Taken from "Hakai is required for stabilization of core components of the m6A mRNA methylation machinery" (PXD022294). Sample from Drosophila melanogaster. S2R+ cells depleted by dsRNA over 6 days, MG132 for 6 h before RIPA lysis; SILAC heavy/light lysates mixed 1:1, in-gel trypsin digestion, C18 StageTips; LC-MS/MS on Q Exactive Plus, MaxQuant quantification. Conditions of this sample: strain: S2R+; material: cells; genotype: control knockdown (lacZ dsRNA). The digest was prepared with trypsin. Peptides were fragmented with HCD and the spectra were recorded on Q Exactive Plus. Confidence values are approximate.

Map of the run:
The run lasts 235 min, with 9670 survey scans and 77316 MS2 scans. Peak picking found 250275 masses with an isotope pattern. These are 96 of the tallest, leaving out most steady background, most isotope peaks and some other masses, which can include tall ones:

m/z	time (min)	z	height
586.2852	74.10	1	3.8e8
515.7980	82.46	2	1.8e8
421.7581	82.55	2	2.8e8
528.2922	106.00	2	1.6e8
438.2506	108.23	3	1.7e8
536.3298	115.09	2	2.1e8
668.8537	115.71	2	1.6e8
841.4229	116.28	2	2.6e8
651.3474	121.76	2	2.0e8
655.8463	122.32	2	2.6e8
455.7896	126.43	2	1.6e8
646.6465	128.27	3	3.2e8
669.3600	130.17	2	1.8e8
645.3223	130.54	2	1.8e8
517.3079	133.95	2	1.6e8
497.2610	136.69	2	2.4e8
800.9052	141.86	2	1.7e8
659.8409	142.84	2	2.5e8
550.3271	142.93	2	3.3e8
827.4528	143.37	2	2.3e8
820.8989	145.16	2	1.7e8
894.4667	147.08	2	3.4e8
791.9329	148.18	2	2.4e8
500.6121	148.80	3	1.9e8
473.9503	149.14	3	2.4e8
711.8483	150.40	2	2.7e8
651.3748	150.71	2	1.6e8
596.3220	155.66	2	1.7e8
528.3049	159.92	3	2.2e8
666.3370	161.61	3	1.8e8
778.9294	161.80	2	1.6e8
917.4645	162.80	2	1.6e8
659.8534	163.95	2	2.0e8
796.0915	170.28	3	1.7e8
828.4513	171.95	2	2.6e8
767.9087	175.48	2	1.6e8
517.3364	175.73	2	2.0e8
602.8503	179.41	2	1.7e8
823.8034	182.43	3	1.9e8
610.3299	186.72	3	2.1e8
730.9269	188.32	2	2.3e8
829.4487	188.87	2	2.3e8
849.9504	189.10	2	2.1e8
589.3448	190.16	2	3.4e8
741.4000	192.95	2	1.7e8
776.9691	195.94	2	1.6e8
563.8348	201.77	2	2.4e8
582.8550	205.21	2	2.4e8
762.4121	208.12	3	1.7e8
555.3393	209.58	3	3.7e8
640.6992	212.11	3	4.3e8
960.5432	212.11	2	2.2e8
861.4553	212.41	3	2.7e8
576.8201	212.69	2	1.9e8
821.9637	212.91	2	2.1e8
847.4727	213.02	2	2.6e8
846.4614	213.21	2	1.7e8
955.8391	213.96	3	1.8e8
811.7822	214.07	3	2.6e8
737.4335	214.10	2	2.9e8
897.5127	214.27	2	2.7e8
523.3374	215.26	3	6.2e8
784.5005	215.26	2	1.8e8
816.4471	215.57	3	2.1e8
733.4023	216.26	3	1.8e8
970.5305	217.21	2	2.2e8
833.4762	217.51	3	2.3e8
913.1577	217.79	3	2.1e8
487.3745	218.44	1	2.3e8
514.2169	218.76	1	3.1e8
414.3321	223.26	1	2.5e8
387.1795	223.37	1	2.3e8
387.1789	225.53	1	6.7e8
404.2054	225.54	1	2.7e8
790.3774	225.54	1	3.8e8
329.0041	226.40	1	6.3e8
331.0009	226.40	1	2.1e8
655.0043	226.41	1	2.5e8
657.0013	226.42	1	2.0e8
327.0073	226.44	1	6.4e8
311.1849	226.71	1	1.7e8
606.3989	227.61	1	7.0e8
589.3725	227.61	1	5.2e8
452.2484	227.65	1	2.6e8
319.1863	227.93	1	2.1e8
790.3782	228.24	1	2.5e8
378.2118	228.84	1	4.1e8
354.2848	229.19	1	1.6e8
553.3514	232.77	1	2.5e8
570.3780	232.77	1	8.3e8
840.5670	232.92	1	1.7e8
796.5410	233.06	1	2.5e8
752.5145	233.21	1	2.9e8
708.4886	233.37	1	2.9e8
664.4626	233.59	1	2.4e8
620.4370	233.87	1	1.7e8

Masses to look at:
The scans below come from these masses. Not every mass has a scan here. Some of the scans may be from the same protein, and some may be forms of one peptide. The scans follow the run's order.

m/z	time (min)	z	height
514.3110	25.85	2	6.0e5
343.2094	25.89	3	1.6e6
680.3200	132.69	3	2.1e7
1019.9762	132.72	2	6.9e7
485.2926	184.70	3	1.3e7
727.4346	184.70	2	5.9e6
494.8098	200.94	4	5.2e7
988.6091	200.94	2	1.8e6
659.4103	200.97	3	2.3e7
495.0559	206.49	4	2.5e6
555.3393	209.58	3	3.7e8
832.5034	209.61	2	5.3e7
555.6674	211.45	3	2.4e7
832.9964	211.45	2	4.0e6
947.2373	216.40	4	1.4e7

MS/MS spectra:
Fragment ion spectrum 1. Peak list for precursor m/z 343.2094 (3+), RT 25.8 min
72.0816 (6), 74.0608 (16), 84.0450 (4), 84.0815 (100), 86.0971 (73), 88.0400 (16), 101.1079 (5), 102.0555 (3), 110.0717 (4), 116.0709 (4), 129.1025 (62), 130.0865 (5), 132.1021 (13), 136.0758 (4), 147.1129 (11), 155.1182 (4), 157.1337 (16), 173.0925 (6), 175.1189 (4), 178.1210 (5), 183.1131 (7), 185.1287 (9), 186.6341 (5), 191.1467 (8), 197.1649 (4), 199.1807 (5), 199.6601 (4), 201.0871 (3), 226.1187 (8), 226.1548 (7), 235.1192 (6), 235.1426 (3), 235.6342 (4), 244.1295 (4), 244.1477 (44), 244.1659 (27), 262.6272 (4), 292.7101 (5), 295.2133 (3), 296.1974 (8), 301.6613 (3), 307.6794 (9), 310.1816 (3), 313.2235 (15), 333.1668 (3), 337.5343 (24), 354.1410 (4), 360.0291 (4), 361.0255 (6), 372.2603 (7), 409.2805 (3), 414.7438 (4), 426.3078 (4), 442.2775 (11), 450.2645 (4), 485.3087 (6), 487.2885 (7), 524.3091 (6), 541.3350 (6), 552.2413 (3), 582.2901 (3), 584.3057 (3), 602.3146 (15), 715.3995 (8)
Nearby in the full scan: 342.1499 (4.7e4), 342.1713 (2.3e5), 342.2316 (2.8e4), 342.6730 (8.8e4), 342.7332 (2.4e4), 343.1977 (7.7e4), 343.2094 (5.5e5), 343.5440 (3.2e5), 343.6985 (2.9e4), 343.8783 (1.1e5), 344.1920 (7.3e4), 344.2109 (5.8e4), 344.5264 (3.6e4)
Ion assignments:
74.0608  y1^2
84.0815  immonium K-17
86.0971  immonium L/I
88.0400  immonium D
101.1079  a1
129.1025  y1-18
130.0865  y1-17
147.1129  y1
157.1337  internal-AL-28
178.1210  y3-17^2
183.1131  b2-17
185.1287  internal-AL
186.6341  y3^2
226.1548  y2-18
235.1426  y4-18^2
235.6342  y4-17^2
244.1295  internal-DK
244.1477  y4^2
244.1659  y2
295.2133  b3-18
296.1974  b3-17
301.6613  y5^2
313.2235  b3
337.5343  p-17^3
372.2603  y3
409.2805  b4-17
414.7438  y7^2
426.3078  b4
450.2645  y8^2
487.2885  y4
524.3091  b5-17
541.3350  b5
584.3057  y5-18
602.3146  y5
715.3995  y6
Peptide: KALIDDKPK
Match probability: 0.99
Alternative assignments: none close
Source protein: E1 ubiquitin-activating enzyme (Uba1, Q8T0L3)

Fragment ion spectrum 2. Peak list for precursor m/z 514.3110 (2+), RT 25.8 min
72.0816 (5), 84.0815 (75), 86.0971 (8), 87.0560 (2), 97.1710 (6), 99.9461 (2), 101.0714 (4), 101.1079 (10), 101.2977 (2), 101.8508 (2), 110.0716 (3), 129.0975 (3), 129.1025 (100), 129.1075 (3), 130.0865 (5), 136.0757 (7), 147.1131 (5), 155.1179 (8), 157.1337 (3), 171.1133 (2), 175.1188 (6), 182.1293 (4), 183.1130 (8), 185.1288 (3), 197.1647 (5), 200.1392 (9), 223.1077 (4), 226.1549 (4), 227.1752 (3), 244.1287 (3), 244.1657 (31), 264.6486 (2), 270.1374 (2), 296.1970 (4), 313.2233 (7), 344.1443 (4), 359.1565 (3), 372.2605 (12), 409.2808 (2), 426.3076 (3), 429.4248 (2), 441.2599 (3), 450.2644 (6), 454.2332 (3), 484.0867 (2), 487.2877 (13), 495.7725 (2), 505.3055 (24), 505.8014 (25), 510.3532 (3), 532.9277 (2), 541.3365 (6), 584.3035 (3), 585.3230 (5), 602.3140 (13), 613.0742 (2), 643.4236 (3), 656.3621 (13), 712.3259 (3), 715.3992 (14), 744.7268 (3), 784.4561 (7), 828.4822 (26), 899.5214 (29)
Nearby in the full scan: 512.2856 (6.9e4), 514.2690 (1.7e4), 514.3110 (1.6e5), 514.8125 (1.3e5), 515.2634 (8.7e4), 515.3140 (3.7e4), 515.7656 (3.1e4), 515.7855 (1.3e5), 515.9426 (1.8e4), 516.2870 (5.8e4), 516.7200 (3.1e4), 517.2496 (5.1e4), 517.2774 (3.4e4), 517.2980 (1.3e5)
Same neutral mass as scan 1, at another charge and at about the same time. Shared peaks include that scan's b5, y1, y2, y3, y4, y5, y6 and y8^2.
Ion assignments:
84.0815  immonium K-17
86.0971  immonium L/I
101.1079  a1
129.1025  y1-18
130.0865  y1-17
147.1131  y1
157.1337  internal-AL-28
182.1293  b2-18
183.1130  b2-17
185.1288  internal-AL
200.1392  b2
226.1549  y2-18
227.1752  internal-LI
244.1287  internal-DK
244.1657  y2
296.1970  b3-17
313.2233  b3
344.1443  internal-IDD
359.1565  internal-DDK
372.2605  y3
409.2808  b4-17
426.3076  b4
441.2599  b8^2
450.2644  y8^2
487.2877  y4
505.3055  p-18^2
505.8014  p-17^2
541.3365  b5
584.3035  y5-18
602.3140  y5
656.3621  b6
715.3992  y6
784.4561  b7
828.4822  y7
899.5214  y8
Peptide: KALIDDKPK
Match probability: 0.99
Alternative assignments: none close
Source protein: E1 ubiquitin-activating enzyme (Uba1, Q8T0L3)

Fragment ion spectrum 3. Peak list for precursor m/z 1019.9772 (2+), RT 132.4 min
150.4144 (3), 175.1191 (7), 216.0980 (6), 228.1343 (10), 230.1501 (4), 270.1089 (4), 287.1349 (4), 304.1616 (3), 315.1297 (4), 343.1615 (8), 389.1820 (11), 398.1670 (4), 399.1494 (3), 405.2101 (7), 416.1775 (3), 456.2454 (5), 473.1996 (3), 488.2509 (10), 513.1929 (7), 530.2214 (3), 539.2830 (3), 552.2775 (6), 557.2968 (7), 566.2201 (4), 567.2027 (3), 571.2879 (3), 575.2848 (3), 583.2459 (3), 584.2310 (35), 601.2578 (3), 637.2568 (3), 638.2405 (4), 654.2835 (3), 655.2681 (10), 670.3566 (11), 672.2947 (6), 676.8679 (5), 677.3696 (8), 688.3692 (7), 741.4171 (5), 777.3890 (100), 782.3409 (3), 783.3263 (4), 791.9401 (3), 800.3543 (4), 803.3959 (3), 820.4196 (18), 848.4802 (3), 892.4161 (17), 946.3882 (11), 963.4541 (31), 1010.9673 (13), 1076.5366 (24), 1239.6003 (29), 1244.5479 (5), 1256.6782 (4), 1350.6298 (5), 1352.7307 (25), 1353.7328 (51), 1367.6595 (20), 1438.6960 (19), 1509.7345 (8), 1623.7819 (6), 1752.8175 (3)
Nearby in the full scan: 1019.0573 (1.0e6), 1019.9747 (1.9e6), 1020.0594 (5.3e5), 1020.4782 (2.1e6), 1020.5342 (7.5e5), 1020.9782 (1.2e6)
Ion assignments:
175.1191  y1
216.0980  b2
270.1089  b3-17
287.1349  b3
304.1616  y2
315.1297  internal-AEN
398.1670  b4-18
399.1494  b4-17
405.2101  y3
416.1775  b4
513.1929  b5-17
530.2214  b5
552.2775  y4
583.2459  b6-18
584.2310  b6-17
601.2578  b6
654.2835  b7-18
655.2681  b7-17
672.2947  b7
777.3890  y6
782.3409  b8-18
783.3263  b8-17
800.3543  b8
892.4161  y7
946.3882  b9-17
963.4541  y8
1010.9673  p-18^2
1076.5366  y9
1239.6003  y10
1244.5479  b12-18
1350.6298  y11-17
1367.6595  y11
1438.6960  y12
1509.7345  y13
1623.7819  y14
1752.8175  y15
Peptide: QSAENAAQYIADPQFTER
Match probability: 0.99
Alternative assignments: none close
Source protein: E1 ubiquitin-activating enzyme (Uba1, Q8T0L3)
Probably co-isolated: NLDLTKPPGVGASVSIGQQR, charge 2, m/z 1019.06; its peaks: b2 228.1343, b3 343.1615, b4 456.2454, b5 557.2968, y6 688.3692, y14 1352.7307

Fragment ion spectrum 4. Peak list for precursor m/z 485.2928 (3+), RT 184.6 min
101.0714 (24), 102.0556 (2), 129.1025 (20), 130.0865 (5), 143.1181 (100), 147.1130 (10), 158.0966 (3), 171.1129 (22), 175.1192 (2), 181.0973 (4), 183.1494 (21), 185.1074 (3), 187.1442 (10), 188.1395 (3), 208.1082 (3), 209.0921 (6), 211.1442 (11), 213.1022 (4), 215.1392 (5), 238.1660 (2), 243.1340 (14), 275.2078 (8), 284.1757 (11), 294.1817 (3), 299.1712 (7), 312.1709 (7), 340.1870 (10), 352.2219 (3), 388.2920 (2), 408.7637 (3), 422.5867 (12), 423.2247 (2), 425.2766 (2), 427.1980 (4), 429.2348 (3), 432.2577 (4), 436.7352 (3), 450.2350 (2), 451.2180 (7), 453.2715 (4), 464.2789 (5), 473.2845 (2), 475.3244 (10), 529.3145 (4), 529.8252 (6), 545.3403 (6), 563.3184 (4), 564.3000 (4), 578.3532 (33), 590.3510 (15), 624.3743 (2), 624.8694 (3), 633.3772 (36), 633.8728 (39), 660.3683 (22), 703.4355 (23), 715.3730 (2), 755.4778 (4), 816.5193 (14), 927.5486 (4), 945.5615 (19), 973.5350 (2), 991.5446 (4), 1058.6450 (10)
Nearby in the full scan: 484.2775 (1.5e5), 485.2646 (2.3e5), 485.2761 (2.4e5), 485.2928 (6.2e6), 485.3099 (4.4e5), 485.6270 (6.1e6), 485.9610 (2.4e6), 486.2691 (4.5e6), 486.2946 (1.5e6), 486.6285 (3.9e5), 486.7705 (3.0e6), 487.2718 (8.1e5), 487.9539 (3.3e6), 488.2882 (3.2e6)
Ion assignments:
101.0714  immonium Q
102.0556  immonium E
129.1025  y1-18
130.0865  y1-17
143.1181  a2
147.1130  y1
171.1129  b2
183.1494  internal-PL-28
211.1442  internal-PL
215.1392  internal-LE-28
238.1660  y4^2
243.1340  internal-LE
275.2078  y2
299.1712  b3
340.1870  internal-PLE
352.2219  y6^2
388.2920  y3
408.7637  y7^2
429.2348  internal-ILDS
453.2715  internal-PLEI
464.2789  y8-18^2
473.2845  y8^2
475.3244  y4
529.8252  y9^2
578.3532  y10^2
590.3510  y5
633.3772  y11-18^2
633.8728  y11-17^2
703.4355  y6
816.5193  y7
927.5486  y8-18
945.5615  y8
1058.6450  y9
Peptide: GIQPLEILDSIKK
Match probability: 0.99
Alternative assignments: none close
Source protein: E1 ubiquitin-activating enzyme (Uba1, Q8T0L3)

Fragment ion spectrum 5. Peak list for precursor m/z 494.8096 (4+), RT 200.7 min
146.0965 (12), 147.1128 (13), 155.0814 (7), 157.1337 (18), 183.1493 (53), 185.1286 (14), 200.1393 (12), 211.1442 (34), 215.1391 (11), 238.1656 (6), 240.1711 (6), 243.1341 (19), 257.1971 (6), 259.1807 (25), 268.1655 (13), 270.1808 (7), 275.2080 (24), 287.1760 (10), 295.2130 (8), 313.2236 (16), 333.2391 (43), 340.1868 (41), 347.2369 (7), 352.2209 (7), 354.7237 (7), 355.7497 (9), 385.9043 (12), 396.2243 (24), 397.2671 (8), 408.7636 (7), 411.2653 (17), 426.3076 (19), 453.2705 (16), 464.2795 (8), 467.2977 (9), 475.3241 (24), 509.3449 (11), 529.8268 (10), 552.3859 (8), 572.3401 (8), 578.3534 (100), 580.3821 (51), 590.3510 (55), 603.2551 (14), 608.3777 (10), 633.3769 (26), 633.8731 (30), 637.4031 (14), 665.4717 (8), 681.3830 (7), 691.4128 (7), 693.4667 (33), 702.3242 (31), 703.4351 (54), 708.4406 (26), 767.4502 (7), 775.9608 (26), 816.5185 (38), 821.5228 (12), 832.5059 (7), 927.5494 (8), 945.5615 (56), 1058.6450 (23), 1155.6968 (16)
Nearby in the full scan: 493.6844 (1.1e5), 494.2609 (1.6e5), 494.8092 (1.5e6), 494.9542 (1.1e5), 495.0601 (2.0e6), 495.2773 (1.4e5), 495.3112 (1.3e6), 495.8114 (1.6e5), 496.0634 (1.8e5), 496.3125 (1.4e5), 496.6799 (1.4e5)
Against scan 4, the neutral mass is about 522.35 Da heavier. Recurring here: scan 4's y6, y6^2, y7, y7^2, y8, y9, y9^2 and y10^2. Moved by the same mass: scan 4's b2 to 693.4667 (b7 here), b3 to 821.5228 (b8 here).
Ion assignments:
147.1128  y1
155.0814  internal-PG
157.1337  a2
183.1493  internal-LP-28
185.1286  b2
200.1393  internal-AK
211.1442  internal-LP
215.1391  internal-LE-28
238.1656  y4^2
243.1341  internal-LE
257.1971  y2-18
268.1655  internal-LPG
275.2080  y2
295.2130  b3-18
313.2236  b3
340.1868  internal-PLE
347.2369  b7^2
352.2209  y6^2
385.9043  y10^3
396.2243  internal-PGIQ
408.7636  y7^2
411.2653  b8^2
426.3076  b4
453.2705  internal-PLEI
464.2795  y8-18^2
475.3241  y4
529.8268  y9^2
552.3859  a6
572.3401  y5-18
578.3534  y10^2
580.3821  b6
590.3510  y5
633.3769  y11-18^2
633.8731  y11-17^2
637.4031  b12^2
665.4717  a7
681.3830  internal-PLEILD
693.4667  b7
703.4351  y6
767.4502  y14-17^2
775.9608  y14^2
816.5185  y7
821.5228  b8
832.5059  y15^2
927.5494  y8-18
945.5615  y8
1058.6450  y9
1155.6968  y10
Peptide: IAKLPGIQPLEILDSIKK
Match probability: 0.99
Alternative assignments: none close
Source protein: E1 ubiquitin-activating enzyme (Uba1, Q8T0L3)

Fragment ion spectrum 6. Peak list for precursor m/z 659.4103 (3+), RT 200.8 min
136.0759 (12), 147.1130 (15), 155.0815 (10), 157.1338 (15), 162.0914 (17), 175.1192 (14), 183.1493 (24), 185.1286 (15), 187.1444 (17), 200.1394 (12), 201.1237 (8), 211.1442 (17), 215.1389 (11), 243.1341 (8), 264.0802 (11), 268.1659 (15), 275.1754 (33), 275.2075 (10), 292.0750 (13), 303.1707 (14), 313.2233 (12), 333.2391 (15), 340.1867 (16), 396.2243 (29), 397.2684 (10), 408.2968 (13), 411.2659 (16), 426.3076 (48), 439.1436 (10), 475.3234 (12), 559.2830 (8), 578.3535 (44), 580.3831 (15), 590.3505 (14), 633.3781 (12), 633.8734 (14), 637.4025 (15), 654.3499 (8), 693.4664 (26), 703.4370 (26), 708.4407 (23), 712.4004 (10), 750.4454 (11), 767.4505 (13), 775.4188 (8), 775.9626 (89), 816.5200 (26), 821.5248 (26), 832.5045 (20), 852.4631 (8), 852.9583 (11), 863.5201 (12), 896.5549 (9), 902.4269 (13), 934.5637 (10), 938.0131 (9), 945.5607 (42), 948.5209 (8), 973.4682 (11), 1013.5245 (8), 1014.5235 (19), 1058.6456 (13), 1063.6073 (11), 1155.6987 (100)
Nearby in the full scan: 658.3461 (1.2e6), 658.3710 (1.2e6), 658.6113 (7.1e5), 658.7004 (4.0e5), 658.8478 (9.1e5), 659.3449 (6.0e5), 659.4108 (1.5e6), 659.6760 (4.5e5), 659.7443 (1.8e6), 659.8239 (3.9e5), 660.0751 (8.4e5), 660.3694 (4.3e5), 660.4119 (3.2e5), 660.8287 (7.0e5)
Same neutral mass as scan 5, at another charge and at about the same time. The peaks in common include scan 5's y6, y7, y8, y9, y10, y10^2, y14^2 and y15^2.
Ion assignments:
147.1130  y1
155.0815  internal-PG
157.1338  a2
183.1493  internal-LP-28
185.1286  b2
200.1394  internal-AK
201.1237  internal-SI
211.1442  internal-LP
215.1389  internal-LE-28
243.1341  internal-LE
268.1659  internal-LPG
275.2075  y2
313.2233  b3
340.1867  internal-PLE
396.2243  internal-PGIQ
408.2968  b4-18
411.2659  b8^2
426.3076  b4
475.3234  y4
578.3535  y10^2
580.3831  b6
590.3505  y5
633.3781  y11-18^2
633.8734  y11-17^2
637.4025  b12^2
693.4664  b7
703.4370  y6
767.4505  y14-17^2
775.9626  y14^2
816.5200  y7
821.5248  b8
832.5045  y15^2
896.5549  y16^2
945.5607  y8
1058.6456  y9
1155.6987  y10
Peptide: IAKLPGIQPLEILDSIKK
Match probability: 0.99
Alternative assignments: none close
Source protein: E1 ubiquitin-activating enzyme (Uba1, Q8T0L3)

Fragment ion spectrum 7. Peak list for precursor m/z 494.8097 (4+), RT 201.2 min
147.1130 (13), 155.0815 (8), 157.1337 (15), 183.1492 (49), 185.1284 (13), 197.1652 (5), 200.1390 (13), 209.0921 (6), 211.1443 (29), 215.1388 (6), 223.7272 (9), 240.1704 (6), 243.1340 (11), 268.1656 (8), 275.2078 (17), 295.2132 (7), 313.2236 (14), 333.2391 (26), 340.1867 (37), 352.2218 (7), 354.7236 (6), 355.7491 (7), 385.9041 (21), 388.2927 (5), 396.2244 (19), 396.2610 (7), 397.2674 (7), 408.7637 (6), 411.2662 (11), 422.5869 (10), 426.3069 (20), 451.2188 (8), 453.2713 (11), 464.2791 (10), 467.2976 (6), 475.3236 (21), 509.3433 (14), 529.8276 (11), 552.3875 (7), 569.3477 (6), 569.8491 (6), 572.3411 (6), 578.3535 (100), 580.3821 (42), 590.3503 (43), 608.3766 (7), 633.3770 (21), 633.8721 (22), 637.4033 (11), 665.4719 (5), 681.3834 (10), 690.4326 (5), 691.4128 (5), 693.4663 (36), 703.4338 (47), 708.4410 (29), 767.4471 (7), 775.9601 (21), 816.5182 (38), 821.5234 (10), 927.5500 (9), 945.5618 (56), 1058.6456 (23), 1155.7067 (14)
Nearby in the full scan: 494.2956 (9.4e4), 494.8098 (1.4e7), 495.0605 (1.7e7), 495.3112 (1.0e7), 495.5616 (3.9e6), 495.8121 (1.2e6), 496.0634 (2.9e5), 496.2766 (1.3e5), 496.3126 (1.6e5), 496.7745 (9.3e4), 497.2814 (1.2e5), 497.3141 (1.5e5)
The same precursor as scan 5 and at about the same time. Recurring here: that scan's y7^2, y8, y9, y9^2, y10, y10^2, y10^3 and y14^2.
Ion assignments:
147.1130  y1
155.0815  internal-PG
157.1337  a2
183.1492  internal-LP-28
185.1284  b2
200.1390  internal-AK
211.1443  internal-LP
215.1388  internal-LE-28
243.1340  internal-LE
268.1656  internal-LPG
275.2078  y2
295.2132  b3-18
313.2236  b3
340.1867  internal-PLE
352.2218  y6^2
385.9041  y10^3
388.2927  y3
396.2244  internal-PGIQ
396.2610  internal-KLPG
408.7637  y7^2
411.2662  b8^2
426.3069  b4
453.2713  internal-PLEI
464.2791  y8-18^2
475.3236  y4
529.8276  y9^2
552.3875  a6
569.3477  y10-18^2
569.8491  y10-18^2 13C
572.3411  y5-18
578.3535  y10^2
580.3821  b6
590.3503  y5
633.3770  y11-18^2
633.8721  y11-17^2
637.4033  b12^2
665.4719  a7
681.3834  internal-PLEILD
693.4663  b7
703.4338  y6
767.4471  y14-17^2
775.9601  y14^2
816.5182  y7
821.5234  b8
927.5500  y8-18
945.5618  y8
1058.6456  y9
1155.7067  y10
Peptide: IAKLPGIQPLEILDSIKK
Match probability: 0.99
Alternative assignments: none close
Source protein: E1 ubiquitin-activating enzyme (Uba1, Q8T0L3)

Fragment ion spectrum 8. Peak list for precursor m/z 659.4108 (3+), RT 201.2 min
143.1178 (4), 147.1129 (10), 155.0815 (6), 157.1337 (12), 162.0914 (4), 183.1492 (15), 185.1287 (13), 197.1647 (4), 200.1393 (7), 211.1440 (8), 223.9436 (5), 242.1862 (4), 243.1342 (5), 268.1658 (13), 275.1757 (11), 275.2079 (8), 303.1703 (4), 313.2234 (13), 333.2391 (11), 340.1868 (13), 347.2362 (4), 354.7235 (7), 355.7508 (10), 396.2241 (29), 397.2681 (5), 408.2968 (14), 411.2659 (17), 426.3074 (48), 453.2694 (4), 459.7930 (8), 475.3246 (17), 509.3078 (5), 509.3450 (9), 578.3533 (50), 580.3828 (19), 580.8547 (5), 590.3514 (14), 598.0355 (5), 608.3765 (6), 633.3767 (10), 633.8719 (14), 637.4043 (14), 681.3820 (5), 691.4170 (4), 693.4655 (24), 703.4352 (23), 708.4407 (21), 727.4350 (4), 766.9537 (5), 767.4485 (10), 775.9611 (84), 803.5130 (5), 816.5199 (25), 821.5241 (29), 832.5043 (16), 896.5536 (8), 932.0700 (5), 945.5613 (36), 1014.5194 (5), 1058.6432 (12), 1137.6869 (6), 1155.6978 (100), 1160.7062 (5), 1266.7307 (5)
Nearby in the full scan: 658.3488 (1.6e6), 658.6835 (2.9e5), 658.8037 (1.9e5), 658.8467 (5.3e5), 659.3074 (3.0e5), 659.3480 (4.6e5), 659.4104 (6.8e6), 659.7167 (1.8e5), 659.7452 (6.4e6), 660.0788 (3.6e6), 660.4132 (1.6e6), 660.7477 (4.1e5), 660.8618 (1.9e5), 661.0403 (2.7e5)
Same neutral mass as scan 7, at another charge and at about the same time. The peaks in common include scan 7's y5, y6, y7, y8, y9, y10, y10^2 and y14^2.
Ion assignments:
147.1129  y1
155.0815  internal-PG
157.1337  a2
183.1492  internal-LP-28
185.1287  b2
200.1393  internal-AK
211.1440  internal-LP
242.1862  internal-KL
243.1342  internal-LE
268.1658  internal-LPG
275.2079  y2
313.2234  b3
340.1868  internal-PLE
347.2362  b7^2
396.2241  internal-PGIQ
408.2968  b4-18
411.2659  b8^2
426.3074  b4
453.2694  internal-PLEI
459.7930  b9^2
475.3246  y4
578.3533  y10^2
580.3828  b6
580.8547  b11^2
590.3514  y5
598.0355  y16^3
633.3767  y11-18^2
633.8719  y11-17^2
637.4043  b12^2
681.3820  internal-PLEILD
693.4655  b7
703.4352  y6
727.4350  y13^2
766.9537  y14-18^2
767.4485  y14-17^2
775.9611  y14^2
803.5130  b8-18
816.5199  y7
821.5241  b8
832.5043  y15^2
896.5536  y16^2
932.0700  y17^2
945.5613  y8
1058.6432  y9
1137.6869  y10-18
1155.6978  y10
1160.7062  b11
1266.7307  y11-17
Peptide: IAKLPGIQPLEILDSIKK
Match probability: 0.99
Alternative assignments: none close
Source protein: E1 ubiquitin-activating enzyme (Uba1, Q8T0L3)

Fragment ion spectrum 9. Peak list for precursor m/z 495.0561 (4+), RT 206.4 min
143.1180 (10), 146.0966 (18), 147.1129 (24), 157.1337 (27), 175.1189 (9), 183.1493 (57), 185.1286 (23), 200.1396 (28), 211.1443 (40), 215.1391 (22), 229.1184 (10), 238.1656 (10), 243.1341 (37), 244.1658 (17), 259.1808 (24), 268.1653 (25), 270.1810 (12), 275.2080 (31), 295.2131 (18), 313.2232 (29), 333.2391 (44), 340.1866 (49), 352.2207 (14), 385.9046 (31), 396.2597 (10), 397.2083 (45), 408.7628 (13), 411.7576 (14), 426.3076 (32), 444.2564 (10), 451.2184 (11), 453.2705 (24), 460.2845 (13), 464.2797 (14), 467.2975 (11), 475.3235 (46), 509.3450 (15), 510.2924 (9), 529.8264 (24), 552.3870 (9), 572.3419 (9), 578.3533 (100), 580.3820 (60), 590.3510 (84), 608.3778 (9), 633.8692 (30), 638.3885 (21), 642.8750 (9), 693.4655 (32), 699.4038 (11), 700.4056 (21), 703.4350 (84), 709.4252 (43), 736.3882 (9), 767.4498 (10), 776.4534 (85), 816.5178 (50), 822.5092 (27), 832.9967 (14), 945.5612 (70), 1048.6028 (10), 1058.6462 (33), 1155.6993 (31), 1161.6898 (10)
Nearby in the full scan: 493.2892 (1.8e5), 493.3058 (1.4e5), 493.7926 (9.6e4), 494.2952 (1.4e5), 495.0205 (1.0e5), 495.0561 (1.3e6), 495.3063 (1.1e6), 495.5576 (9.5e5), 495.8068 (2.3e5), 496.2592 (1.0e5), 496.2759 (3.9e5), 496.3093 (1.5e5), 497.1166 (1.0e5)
Compared with scan 8, the neutral mass is about 0.98 Da heavier. Shared peaks include scan 8's y4, y5, y6, y7, y8, y9, y10 and y10^2. Moved by the same mass, divided by the ion's charge: that scan's b8 to 822.5092, b8^2 to 411.7576, b9^2 to 460.2845, b11 to 1161.6898, y14^2 to 776.4534.
Ion assignments:
147.1129  y1
157.1337  a2
183.1493  internal-LP-28
185.1286  b2
200.1396  internal-AK
211.1443  internal-LP
215.1391  internal-IQ[Deamidated]-28
229.1184  internal-LD
238.1656  y4^2
243.1341  internal-IQ[Deamidated]
268.1653  internal-LPG
275.2080  y2
295.2131  b3-18
313.2232  b3
340.1866  internal-IQ[Deamidated]P
352.2207  y6^2
385.9046  y10^3
396.2597  internal-KLPG
397.2083  internal-PGIQ[Deamidated]
408.7628  y7^2
411.7576  b8^2
426.3076  b4
453.2705  internal-IQ[Deamidated]PL
460.2845  b9^2
464.2797  y8-18^2
475.3235  y4
529.8264  y9^2
552.3870  a6
572.3419  y5-18
578.3533  y10^2
580.3820  b6
590.3510  y5
633.8692  y11-18^2
642.8750  y11^2
693.4655  b7
703.4350  y6
767.4498  y14-18^2
776.4534  y14^2
816.5178  y7
822.5092  b8
832.9967  y15^2
945.5612  y8
1058.6462  y9
1155.6993  y10
1161.6898  b11
Peptide: IAKLPGIQ[Deamidated]PLEILDSIKK
Match probability: 0.99
Alternative assignments: none close
Source protein: E1 ubiquitin-activating enzyme (Uba1, Q8T0L3)

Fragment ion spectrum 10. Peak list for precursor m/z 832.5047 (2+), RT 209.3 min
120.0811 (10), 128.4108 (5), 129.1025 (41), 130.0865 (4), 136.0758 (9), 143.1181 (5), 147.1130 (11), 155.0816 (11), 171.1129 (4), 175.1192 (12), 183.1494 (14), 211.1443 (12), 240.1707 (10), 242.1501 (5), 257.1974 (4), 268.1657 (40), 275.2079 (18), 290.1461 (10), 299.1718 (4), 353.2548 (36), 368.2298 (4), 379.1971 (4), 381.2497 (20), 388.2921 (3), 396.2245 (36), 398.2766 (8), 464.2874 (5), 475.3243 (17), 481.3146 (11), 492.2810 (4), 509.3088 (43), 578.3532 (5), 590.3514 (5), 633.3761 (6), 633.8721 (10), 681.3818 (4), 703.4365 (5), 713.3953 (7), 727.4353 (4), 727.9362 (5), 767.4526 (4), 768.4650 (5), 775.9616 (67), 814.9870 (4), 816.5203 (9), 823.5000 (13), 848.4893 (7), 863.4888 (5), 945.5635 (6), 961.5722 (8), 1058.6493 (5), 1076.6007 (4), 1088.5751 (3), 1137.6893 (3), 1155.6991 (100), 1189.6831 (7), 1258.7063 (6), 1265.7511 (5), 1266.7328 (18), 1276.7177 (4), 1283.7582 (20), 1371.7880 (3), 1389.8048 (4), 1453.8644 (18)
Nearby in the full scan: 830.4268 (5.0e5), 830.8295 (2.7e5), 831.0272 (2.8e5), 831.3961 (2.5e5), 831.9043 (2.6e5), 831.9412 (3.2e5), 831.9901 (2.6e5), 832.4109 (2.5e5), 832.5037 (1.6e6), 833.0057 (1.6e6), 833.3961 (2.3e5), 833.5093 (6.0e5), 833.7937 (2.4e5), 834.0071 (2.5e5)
Compared with scan 4, this peptide measures about 210.14 Da heavier. Shared peaks include that scan's y3, y4, y5, y6, y7, y8, y9 and y10^2. Shifted by that mass: that scan's b2 to 381.2497 (b4 here), b3 to 509.3088 (b5 here).
Ion assignments:
129.1025  y1-18
130.0865  y1-17
143.1181  internal-GI-28
147.1130  y1
155.0816  internal-PG
171.1129  internal-GI
183.1494  a2
211.1443  b2
240.1707  a3
242.1501  internal-IQ
257.1974  y2-18
268.1657  b3
275.2079  y2
299.1718  internal-GIQ
353.2548  a4
381.2497  b4
388.2921  y3
396.2245  internal-PGIQ
475.3243  y4
481.3146  a5
492.2810  b5-17
509.3088  b5
578.3532  y10^2
590.3514  y5
633.3761  y11-18^2
633.8721  y11-17^2
681.3818  internal-PLEILD
703.4365  y6
727.4353  y13^2
727.9362  y13^2 13C
767.4526  y14-17^2
775.9616  y14^2
816.5203  y7
823.5000  p-18^2
848.4893  b8
945.5635  y8
961.5722  b9
1058.6493  y9
1137.6893  y10-18
1155.6991  y10
1189.6831  b11
1258.7063  b12-18
1265.7511  y11-18
1266.7328  y11-17
1276.7177  b12
1283.7582  y11
1371.7880  b13-18
1389.8048  b13
1453.8644  y13
Peptide: LPGIQPLEILDSIKK
Match probability: 0.99
Alternative assignments: none close
Source protein: E1 ubiquitin-activating enzyme (Uba1, Q8T0L3)

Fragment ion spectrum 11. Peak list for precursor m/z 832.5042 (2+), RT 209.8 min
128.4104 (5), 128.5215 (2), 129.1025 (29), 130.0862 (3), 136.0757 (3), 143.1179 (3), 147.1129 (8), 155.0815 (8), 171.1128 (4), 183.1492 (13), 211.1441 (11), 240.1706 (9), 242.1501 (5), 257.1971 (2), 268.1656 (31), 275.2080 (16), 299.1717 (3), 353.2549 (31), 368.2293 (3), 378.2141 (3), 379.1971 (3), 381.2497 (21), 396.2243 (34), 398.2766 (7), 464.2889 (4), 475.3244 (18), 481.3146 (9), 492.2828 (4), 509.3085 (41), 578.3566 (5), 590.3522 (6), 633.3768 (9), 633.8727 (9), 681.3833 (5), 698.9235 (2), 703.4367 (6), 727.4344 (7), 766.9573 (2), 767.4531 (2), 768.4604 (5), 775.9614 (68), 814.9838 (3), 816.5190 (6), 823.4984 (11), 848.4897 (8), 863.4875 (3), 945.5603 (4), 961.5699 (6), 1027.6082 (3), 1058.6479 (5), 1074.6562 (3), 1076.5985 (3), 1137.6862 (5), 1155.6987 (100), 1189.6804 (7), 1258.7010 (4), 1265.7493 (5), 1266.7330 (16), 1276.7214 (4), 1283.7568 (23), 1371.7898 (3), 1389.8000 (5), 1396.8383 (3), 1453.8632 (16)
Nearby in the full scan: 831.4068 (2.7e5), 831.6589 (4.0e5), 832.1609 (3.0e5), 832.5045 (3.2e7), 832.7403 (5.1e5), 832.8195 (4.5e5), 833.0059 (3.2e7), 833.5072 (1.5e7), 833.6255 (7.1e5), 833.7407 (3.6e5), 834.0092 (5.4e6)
Same precursor as scan 10 and at about the same time. Recurring here: that scan's y8, y9, y10, y10^2, y11, y13, y13^2 and y14^2.
Ion assignments:
129.1025  y1-18
130.0862  y1-17
143.1179  internal-GI-28
147.1129  y1
155.0815  internal-PG
171.1128  internal-GI
183.1492  a2
211.1441  b2
240.1706  a3
242.1501  internal-IQ
257.1971  y2-18
268.1656  b3
275.2080  y2
299.1717  internal-GIQ
353.2549  a4
381.2497  b4
396.2243  internal-PGIQ
475.3244  y4
481.3146  a5
492.2828  b5-17
509.3085  b5
578.3566  y10^2
590.3522  y5
633.3768  y11-18^2
633.8727  y11-17^2
681.3833  internal-PLEILD
698.9235  y12^2
703.4367  y6
727.4344  y13^2
766.9573  y14-18^2
767.4531  y14-17^2
775.9614  y14^2
816.5190  y7
823.4984  p-18^2
848.4897  b8
945.5603  y8
961.5699  b9
1058.6479  y9
1074.6562  b10
1137.6862  y10-18
1155.6987  y10
1189.6804  b11
1258.7010  b12-18
1265.7493  y11-18
1266.7330  y11-17
1276.7214  b12
1283.7568  y11
1371.7898  b13-18
1389.8000  b13
1396.8383  y12
1453.8632  y13
Peptide: LPGIQPLEILDSIKK
Match probability: 0.99
Alternative assignments: none close
Source protein: E1 ubiquitin-activating enzyme (Uba1, Q8T0L3)

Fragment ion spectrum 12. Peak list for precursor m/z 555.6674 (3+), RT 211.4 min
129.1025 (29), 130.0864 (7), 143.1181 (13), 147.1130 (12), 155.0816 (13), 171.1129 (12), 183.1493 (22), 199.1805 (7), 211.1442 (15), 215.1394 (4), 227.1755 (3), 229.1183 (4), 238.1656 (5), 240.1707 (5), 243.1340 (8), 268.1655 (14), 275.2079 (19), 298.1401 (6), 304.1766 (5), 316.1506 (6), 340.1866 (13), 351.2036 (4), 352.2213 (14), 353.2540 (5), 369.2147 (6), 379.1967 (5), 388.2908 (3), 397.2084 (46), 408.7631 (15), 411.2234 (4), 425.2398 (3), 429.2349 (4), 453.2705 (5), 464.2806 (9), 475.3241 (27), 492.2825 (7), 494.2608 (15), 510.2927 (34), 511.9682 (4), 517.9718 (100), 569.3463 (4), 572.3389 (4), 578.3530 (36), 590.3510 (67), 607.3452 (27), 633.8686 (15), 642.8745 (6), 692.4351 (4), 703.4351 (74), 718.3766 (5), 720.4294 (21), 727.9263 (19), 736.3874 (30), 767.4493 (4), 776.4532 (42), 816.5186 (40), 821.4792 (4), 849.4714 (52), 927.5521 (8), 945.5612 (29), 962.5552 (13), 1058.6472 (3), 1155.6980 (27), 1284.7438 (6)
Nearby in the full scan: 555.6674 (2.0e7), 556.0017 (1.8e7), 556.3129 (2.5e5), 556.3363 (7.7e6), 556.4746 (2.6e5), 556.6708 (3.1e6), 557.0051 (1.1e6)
Compared with scan 10, this peptide measures about 0.99 Da heavier. Shared peaks include that scan's y4, y5, y6, y7, y8, y9, y10 and y10^2. Shifted by that mass, divided by the ion's charge: scan 10's b5 to 510.2927, b8 to 849.4714, b9 to 962.5552, y11 to 1284.7438, y13^2 to 727.9263.
Ion assignments:
129.1025  y1-18
130.0864  y1-17
143.1181  internal-GI-28
147.1130  y1
155.0816  internal-PG
171.1129  internal-GI
183.1493  a2
199.1805  internal-IL-28
211.1442  b2
215.1394  internal-IQ[Deamidated]-28
227.1755  internal-IL
229.1183  internal-LD
238.1656  y4^2
240.1707  a3
243.1340  internal-IQ[Deamidated]
268.1655  b3
275.2079  y2
298.1401  internal-LDS-18
316.1506  internal-LDS
340.1866  internal-IQ[Deamidated]P
352.2213  y6^2
388.2908  y3
397.2084  internal-PGIQ[Deamidated]
408.7631  y7^2
429.2349  internal-ILDS
453.2705  internal-IQ[Deamidated]PL
464.2806  y8-18^2
475.3241  y4
492.2825  b5-18
494.2608  internal-PGIQ[Deamidated]P
510.2927  b5
517.9718  y14^3
569.3463  y10-18^2
572.3389  y5-18
578.3530  y10^2
590.3510  y5
607.3452  b6
633.8686  y11-18^2
642.8745  y11^2
692.4351  a7
703.4351  y6
720.4294  b7
727.9263  y13^2
767.4493  y14-18^2
776.4532  y14^2
816.5186  y7
821.4792  a8
849.4714  b8
927.5521  y8-18
945.5612  y8
962.5552  b9
1058.6472  y9
1155.6980  y10
1284.7438  y11
Peptide: LPGIQ[Deamidated]PLEILDSIKK
Match probability: 0.99
Alternative assignments: none close
Source protein: E1 ubiquitin-activating enzyme (Uba1, Q8T0L3)

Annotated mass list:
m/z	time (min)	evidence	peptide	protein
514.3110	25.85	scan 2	KALIDDKPK	Uba1
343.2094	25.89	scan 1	KALIDDKPK	Uba1
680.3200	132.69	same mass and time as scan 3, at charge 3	QSAENAAQYIADPQFTER	Uba1
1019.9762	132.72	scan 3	QSAENAAQYIADPQFTER	Uba1
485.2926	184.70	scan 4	GIQPLEILDSIKK	Uba1
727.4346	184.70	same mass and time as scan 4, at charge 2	GIQPLEILDSIKK	Uba1
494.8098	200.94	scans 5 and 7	IAKLPGIQPLEILDSIKK	Uba1
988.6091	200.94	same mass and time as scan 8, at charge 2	IAKLPGIQPLEILDSIKK	Uba1
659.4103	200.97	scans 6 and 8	IAKLPGIQPLEILDSIKK	Uba1
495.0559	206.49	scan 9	IAKLPGIQ[Deamidated]PLEILDSIKK	Uba1
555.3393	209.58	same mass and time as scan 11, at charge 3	LPGIQPLEILDSIKK	Uba1
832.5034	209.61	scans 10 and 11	LPGIQPLEILDSIKK	Uba1
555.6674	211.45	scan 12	LPGIQ[Deamidated]PLEILDSIKK	Uba1
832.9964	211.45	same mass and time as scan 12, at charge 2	LPGIQ[Deamidated]PLEILDSIKK	Uba1
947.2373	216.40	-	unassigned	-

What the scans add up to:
- Scans 1, 2, 3, 4, 5, 6, 7, 8, 9, 10, 11 and 12: 5 peptides of E1 ubiquitin-activating enzyme (Uba1, Q8T0L3). These scans cover residues 793-836 of its 1191 residues.